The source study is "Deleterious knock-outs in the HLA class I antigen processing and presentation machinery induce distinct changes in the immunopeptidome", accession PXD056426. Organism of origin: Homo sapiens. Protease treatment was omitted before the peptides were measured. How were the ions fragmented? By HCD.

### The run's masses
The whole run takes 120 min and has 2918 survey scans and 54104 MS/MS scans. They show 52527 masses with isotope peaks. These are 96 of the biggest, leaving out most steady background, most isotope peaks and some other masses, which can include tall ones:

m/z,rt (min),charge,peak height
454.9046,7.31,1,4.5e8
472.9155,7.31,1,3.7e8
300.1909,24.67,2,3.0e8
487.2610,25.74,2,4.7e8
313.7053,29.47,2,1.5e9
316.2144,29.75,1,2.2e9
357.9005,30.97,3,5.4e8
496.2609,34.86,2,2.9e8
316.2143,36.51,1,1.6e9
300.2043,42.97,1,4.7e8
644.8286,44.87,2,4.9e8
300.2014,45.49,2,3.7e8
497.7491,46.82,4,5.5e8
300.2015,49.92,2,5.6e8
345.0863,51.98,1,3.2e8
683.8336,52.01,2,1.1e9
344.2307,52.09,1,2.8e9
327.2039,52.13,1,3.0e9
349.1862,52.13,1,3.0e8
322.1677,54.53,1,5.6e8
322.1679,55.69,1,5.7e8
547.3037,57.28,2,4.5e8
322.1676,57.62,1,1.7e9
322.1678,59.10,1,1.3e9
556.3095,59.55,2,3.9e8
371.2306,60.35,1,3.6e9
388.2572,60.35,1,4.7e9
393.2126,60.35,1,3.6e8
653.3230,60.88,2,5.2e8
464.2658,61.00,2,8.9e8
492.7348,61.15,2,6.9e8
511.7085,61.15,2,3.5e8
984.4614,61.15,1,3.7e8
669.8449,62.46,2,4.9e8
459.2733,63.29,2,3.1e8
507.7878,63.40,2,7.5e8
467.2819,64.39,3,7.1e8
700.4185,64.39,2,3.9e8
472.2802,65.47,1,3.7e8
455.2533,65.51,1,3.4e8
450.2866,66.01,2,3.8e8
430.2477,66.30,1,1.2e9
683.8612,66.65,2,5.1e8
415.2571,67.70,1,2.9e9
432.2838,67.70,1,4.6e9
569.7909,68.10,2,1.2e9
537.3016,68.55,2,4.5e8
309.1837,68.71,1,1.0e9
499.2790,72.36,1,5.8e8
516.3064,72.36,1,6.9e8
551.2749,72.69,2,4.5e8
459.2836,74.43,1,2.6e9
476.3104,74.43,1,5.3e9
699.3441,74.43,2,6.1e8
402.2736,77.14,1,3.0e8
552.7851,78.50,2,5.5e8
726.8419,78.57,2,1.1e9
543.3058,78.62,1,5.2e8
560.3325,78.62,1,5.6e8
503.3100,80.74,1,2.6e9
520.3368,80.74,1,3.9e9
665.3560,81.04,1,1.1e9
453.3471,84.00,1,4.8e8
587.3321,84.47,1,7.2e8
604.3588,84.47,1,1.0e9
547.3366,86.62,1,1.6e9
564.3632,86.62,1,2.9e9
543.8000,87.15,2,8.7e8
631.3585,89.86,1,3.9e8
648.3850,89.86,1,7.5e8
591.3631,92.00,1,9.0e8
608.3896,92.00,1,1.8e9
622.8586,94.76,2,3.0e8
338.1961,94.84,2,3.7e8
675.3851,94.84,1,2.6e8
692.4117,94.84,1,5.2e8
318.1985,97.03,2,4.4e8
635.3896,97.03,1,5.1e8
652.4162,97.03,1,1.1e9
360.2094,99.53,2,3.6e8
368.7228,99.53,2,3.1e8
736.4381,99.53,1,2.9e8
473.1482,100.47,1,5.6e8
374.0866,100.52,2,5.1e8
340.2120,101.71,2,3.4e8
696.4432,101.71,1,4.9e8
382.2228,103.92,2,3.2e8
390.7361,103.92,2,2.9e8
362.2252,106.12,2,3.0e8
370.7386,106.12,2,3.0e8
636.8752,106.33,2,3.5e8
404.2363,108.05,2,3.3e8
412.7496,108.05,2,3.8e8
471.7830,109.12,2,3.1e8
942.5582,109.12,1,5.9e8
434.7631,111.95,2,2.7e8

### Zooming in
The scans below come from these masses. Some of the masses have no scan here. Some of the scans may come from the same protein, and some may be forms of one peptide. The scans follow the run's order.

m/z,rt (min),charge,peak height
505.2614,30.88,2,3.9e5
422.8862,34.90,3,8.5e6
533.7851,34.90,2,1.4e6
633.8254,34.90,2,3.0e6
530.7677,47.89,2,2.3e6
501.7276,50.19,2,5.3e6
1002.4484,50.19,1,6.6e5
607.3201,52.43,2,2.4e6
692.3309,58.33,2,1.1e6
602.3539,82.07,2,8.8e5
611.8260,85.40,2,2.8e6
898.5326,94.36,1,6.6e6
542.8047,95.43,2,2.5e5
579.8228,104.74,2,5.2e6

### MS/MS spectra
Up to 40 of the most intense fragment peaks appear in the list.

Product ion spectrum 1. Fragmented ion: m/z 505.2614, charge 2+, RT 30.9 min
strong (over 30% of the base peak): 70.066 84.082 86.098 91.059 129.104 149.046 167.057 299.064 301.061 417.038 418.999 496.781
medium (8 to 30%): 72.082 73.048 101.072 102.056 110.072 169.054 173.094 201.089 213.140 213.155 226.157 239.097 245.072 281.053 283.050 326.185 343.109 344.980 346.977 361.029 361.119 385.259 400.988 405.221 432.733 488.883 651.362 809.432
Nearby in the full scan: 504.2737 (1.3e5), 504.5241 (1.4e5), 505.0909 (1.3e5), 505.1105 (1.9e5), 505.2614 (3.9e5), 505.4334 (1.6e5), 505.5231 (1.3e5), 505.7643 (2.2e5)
Likeliest peptide: AESAHEPRL (fairly confident, 90%)
Assignments: imm P (70.066), imm L/I (86.098), imm E (102.056), imm H (110.072), a2 (173.094), b2 (201.089), y5(2+) (326.185), y3 (385.259), y7(2+) (405.221), y5 (651.362), y7 (809.432)

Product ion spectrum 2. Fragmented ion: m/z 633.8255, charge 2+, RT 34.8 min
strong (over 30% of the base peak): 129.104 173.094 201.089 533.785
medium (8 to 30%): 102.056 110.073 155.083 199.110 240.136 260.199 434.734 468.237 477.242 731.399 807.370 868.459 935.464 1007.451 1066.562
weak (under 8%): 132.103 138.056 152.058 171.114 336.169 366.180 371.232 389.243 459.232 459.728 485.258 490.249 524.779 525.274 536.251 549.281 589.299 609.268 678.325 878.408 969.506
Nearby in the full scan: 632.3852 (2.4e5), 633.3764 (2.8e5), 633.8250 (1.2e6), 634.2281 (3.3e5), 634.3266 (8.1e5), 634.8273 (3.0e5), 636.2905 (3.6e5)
Likeliest peptide: AEPTHVNEEKL (confident, 99%)
Assignments: imm E (102.056), imm H (110.073), y1 (132.103), internal-PT-28 (171.114), a2 (173.094), internal-PT (199.110), b2 (201.089), y2 (260.199), internal-PTH (336.169), b7-18(2+) (366.180), y3-18 (371.232), y3 (389.243), y7(2+) (434.734), y8(2+) (485.258), y9-18(2+) (524.779), y9-17(2+) (525.274), y9(2+) (533.785), b5 (536.251), internal-PTHVN (549.281), y10-18(2+) (589.299), internal-PTHVNE (678.325), y6 (731.399), y7 (868.459), b8 (878.408), y8 (969.506), b9 (1007.451), y9 (1066.562)

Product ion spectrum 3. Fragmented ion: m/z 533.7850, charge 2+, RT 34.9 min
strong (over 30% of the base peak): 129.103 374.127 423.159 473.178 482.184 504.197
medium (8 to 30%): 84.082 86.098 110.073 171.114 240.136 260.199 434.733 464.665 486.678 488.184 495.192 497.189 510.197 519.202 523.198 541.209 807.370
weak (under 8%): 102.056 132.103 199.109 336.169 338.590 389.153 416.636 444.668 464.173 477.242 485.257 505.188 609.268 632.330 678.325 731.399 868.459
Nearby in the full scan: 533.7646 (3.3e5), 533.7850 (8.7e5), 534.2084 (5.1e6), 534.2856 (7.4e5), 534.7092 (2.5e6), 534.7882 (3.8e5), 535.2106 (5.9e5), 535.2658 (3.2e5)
Compared with scan 2, this peptide measures about 200.08 Da lighter. Recurring here: scan 2's y1, y2, y6, y7, y7(2+) and y8(2+). Shifted by that mass: scan 2's b5 to 336.169 (b3 here), b8 to 678.325 (b6 here), b9 to 807.370 (b7 here).
Likeliest peptide: PTHVNEEKL (confident, 99%)
Assignments: imm K-17 (84.082), imm L/I (86.098), imm E (102.056), imm H (110.073), y1 (132.103), a2 (171.114), b2 (199.109), y2 (260.199), b3 (336.169), y7(2+) (434.733), y8(2+) (485.257), y5 (632.330), b6 (678.325), y6 (731.399), b7 (807.370), y7 (868.459)

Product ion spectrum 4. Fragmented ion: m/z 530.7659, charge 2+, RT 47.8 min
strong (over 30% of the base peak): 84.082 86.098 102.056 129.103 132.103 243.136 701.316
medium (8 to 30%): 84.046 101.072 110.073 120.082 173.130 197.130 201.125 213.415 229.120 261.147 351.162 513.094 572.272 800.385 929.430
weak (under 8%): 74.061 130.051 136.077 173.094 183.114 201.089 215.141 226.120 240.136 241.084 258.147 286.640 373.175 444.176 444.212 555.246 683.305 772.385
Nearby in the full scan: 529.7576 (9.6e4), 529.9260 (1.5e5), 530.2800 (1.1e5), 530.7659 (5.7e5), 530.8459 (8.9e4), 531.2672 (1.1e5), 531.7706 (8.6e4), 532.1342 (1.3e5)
Likeliest peptide: KEDAQEVEL (confident, 99%)
Assignments: imm E-18 (84.046), imm K-17 (84.082), imm L/I (86.098), imm Q (101.072), imm E (102.056), y1 (132.103), internal-EV-28 (201.125), internal-EV (229.120), b2-18 (240.136), y2-18 (243.136), b2 (258.147), y2 (261.147), b5(2+) (286.640), b6(2+) (351.162), b3 (373.175), internal-EDAQ (444.176), b4 (444.212), b5-17 (555.246), b5 (572.272), b6-18 (683.305), b6 (701.316), a7 (772.385), b7 (800.385), b8 (929.430)

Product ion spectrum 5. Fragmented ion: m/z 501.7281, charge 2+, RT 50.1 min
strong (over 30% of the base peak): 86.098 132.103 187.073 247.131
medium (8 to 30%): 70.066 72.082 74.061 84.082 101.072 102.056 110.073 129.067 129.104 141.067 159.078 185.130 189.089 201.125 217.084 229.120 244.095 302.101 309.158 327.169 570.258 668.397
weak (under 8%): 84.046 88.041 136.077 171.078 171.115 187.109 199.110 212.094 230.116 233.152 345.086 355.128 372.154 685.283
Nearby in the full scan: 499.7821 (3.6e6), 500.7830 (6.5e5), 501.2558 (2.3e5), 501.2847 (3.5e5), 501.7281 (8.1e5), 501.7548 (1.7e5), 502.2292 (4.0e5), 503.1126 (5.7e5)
Likeliest peptide: GEDPTQGADL (confident, 99%)
Assignments: imm P (70.066), imm T (74.061), imm E-18 (84.046), imm L/I (86.098), imm D (88.041), imm Q (101.072), imm E (102.056), internal-GA (129.067), y1 (132.103), a2 (159.078), internal-PT-28 (171.115), b2 (187.073), internal-PT (199.110), y2-18 (229.120), internal-TQ (230.116), internal-GAD (244.095), y2 (247.131), b3 (302.101), internal-PTQ-18 (309.158), internal-PTQ (327.169), internal-QGAD (372.154), internal-PTQGAD (570.258), b7 (685.283)

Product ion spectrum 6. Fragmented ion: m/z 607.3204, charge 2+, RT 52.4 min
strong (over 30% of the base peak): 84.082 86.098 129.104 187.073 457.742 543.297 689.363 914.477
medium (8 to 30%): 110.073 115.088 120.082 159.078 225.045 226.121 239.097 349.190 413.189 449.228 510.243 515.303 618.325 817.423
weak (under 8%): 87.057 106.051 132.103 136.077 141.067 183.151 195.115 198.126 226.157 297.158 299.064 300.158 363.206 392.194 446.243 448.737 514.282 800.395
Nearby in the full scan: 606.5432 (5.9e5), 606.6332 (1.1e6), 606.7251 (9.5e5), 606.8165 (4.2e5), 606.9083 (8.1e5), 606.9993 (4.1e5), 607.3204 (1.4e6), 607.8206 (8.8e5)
Likeliest peptide: GELPQANRDTL (confident, 99%)
Assignments: imm L/I (86.098), imm N (87.057), y1 (132.103), a2 (159.078), b2 (187.073), internal-PQ-28 (198.126), internal-PQ (226.121), internal-PQA (297.158), b3 (300.158), y8-18(2+) (448.737), y8-17(2+) (449.228), y8(2+) (457.742), y9(2+) (514.282), y5 (618.325), y6 (689.363), y7-17 (800.395), y7 (817.423), y8 (914.477)

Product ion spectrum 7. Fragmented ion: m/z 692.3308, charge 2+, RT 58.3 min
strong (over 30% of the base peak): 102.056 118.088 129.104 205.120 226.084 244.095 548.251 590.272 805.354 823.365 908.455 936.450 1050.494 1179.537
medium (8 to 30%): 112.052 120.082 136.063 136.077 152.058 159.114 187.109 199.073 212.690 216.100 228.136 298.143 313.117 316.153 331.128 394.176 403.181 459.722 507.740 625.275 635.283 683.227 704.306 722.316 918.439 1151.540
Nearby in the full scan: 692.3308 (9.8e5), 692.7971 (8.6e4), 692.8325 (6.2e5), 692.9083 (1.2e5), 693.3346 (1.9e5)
Likeliest peptide: REFDSSTLNESV (confident, 99%)
Assignments: imm E (102.056), y1 (118.088), imm F (120.082), y2-18 (187.109), y2 (205.120), internal-NE-28 (216.100), internal-NE-18 (226.084), internal-LN (228.136), internal-NE (244.095), internal-NES-18 (313.117), y3-18 (316.153), internal-NES (331.128), b7-18(2+) (403.181), b8-18(2+) (459.722), b4 (548.251), b10(2+) (590.272), b11-17(2+) (625.275), b5 (635.283), b6-18 (704.306), b6 (722.316), b7-18 (805.354), b7 (823.365), a8 (908.455), b8-18 (918.439), b8 (936.450), b9 (1050.494), a10 (1151.540), b10 (1179.537)

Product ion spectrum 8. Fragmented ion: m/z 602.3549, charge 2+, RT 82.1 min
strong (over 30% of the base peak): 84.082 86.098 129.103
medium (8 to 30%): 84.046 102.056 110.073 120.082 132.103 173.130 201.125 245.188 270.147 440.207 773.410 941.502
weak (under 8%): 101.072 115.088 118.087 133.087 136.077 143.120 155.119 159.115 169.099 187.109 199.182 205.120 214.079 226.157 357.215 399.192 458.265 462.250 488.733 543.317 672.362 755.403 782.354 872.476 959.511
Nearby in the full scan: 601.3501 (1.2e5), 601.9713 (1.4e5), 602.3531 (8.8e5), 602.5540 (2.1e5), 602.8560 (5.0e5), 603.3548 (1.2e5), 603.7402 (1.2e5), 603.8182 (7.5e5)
Likeliest peptide: KEVSVETVSIL (fairly confident, 90%)
Assignments: imm E-18 (84.046), imm K-17 (84.082), imm L/I (86.098), imm E (102.056), y1 (132.103), y2 (245.188), b3 (357.215), b5 (543.317), b6 (672.362), b7-18 (755.403), b7 (773.410), b8 (872.476), b9-18 (941.502), b9 (959.511)

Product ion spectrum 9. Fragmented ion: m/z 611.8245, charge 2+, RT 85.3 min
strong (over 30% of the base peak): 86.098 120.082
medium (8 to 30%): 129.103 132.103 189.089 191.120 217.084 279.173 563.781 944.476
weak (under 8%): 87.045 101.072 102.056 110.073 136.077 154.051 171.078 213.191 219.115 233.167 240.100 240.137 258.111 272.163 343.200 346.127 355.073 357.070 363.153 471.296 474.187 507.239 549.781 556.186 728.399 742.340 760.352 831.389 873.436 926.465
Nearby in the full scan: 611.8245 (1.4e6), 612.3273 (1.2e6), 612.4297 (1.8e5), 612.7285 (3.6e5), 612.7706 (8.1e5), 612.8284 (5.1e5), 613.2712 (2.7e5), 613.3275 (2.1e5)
Likeliest peptide: SEEQKSALAFL (confident, 99%)
Assignments: imm L/I (86.098), imm Q (101.072), imm E (102.056), imm F (120.082), y1 (132.103), a2 (189.089), internal-AF-28 (191.120), b2 (217.084), internal-AF (219.115), internal-EQ-18 (240.100), internal-EQ (258.111), internal-SAL (272.163), y2 (279.173), internal-SALA (343.200), b3 (346.127), b4 (474.187), b7-18 (742.340), b7 (760.352), b8 (873.436), b9-18 (926.465), b9 (944.476)

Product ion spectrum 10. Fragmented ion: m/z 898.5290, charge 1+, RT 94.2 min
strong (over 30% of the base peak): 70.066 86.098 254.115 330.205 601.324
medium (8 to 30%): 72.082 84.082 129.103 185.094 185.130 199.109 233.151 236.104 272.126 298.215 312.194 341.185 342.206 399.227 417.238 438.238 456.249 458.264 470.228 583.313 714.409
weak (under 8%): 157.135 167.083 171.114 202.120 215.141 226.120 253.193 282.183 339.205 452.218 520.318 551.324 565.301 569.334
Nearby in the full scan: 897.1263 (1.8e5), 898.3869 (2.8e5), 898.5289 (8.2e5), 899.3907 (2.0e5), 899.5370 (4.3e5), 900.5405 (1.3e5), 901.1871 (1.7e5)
Likeliest peptide: ALLPSSPTL (fairly confident, 90%)
Assignments: imm P (70.066), imm L/I (86.098), a2 (157.135), internal-PS-18 (167.083), internal-PT-28 (171.114), internal-PS (185.094), b2 (185.130), internal-PT (199.109), y2-18 (215.141), y2 (233.151), internal-PSS-18 (254.115), internal-PSS (272.126), b3 (298.215), y3-18 (312.194), y3 (330.205), y4-18 (399.227), y4 (417.238), internal-PSSPT (470.228), b6-18 (551.324), b6 (569.334), y6-18 (583.313), y6 (601.324), y7 (714.409)

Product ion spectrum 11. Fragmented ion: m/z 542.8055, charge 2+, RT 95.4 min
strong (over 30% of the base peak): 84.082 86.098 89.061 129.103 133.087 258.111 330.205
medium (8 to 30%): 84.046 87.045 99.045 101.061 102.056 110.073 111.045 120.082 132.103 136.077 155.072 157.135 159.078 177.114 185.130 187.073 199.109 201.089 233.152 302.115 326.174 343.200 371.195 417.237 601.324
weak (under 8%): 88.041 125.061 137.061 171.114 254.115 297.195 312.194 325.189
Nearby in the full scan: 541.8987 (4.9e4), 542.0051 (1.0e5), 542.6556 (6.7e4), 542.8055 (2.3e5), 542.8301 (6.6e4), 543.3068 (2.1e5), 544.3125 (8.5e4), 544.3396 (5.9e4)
Relative to scan 10, the neutral mass is about 186.07 Da heavier. Recurring here: that scan's y2, y3, y4 and y6. Moved by the same mass: scan 10's b2 to 371.195 (b4 here).
Likeliest peptide: GEALLPSSPTL (confident, 99%)
Assignments: imm E-18 (84.046), imm L/I (86.098), imm E (102.056), y1 (132.103), a2 (159.078), b2 (187.073), y2 (233.152), b3 (258.111), y3-18 (312.194), y3 (330.205), a4 (343.200), b4 (371.195), y4 (417.237), y6 (601.324)

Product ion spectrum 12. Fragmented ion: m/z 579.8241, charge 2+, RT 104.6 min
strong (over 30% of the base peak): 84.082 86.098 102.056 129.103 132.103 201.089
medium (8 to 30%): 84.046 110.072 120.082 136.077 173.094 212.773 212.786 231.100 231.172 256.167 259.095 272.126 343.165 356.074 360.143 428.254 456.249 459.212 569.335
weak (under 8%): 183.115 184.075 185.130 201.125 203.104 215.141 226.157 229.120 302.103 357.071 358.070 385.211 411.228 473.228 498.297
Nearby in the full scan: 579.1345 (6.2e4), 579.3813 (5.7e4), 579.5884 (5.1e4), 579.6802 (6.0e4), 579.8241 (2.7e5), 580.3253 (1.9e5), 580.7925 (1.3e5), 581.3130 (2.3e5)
Likeliest peptide: AEAALLTEEVL (confident, 99%)
Assignments: imm E-18 (84.046), imm L/I (86.098), imm E (102.056), y1 (132.103), a2 (173.094), internal-AL (185.130), b2 (201.089), internal-EV-28 (201.125), internal-TE-28 (203.104), internal-LT (215.141), internal-EV (229.120), internal-TE (231.100), y2 (231.172), internal-AAL (256.167), internal-EE (259.095), b3 (272.126), b4 (343.165), internal-TEE (360.143), internal-EAAL (385.211), a5 (428.254), b5 (456.249), internal-TEEV (459.212), internal-LTEE (473.228), b6 (569.335)

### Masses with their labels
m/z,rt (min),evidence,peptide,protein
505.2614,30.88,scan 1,AESAHEPRL,AKAP12
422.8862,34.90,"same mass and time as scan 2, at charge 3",AEPTHVNEEKL,AKAP12
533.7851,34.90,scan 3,PTHVNEEKL,AKAP12
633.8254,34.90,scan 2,AEPTHVNEEKL,AKAP12
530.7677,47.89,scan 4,KEDAQEVEL,AKAP12
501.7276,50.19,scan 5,GEDPTQGADL,AKAP12
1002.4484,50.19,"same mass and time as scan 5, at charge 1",GEDPTQGADL,AKAP12
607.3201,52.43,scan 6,GELPQANRDTL,RACGAP1
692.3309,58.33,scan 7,REFDSSTLNESV,YIPF6
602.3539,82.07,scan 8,KEVSVETVSIL,AKAP12
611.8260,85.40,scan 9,SEEQKSALAFL,RACGAP1
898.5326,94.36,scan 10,ALLPSSPTL,BRF1
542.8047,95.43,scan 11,GEALLPSSPTL,BRF1
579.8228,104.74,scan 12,AEAALLTEEVL,AKAP12

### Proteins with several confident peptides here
- Scans 1, 2, 3, 4, 5, 8 and 12: 7 peptides of A-kinase anchor protein 12 (AKAP12, Q02952). These scans cover residues 362-370, 473-482, 927-937, 1248-1258, 1348-1358 and 1738-1746 of its 1782 residues.
- Scans 6 and 9: 2 peptides of Rac GTPase-activating protein 1 (RACGAP1, Q9H0H5). These scans cover residues 118-128 and 463-473 of its 632 residues.
- Scans 10 and 11: 2 peptides of Transcription factor IIIB 90 kDa subunit (BRF1, Q92994). These scans cover residues 607-617 of its 677 residues.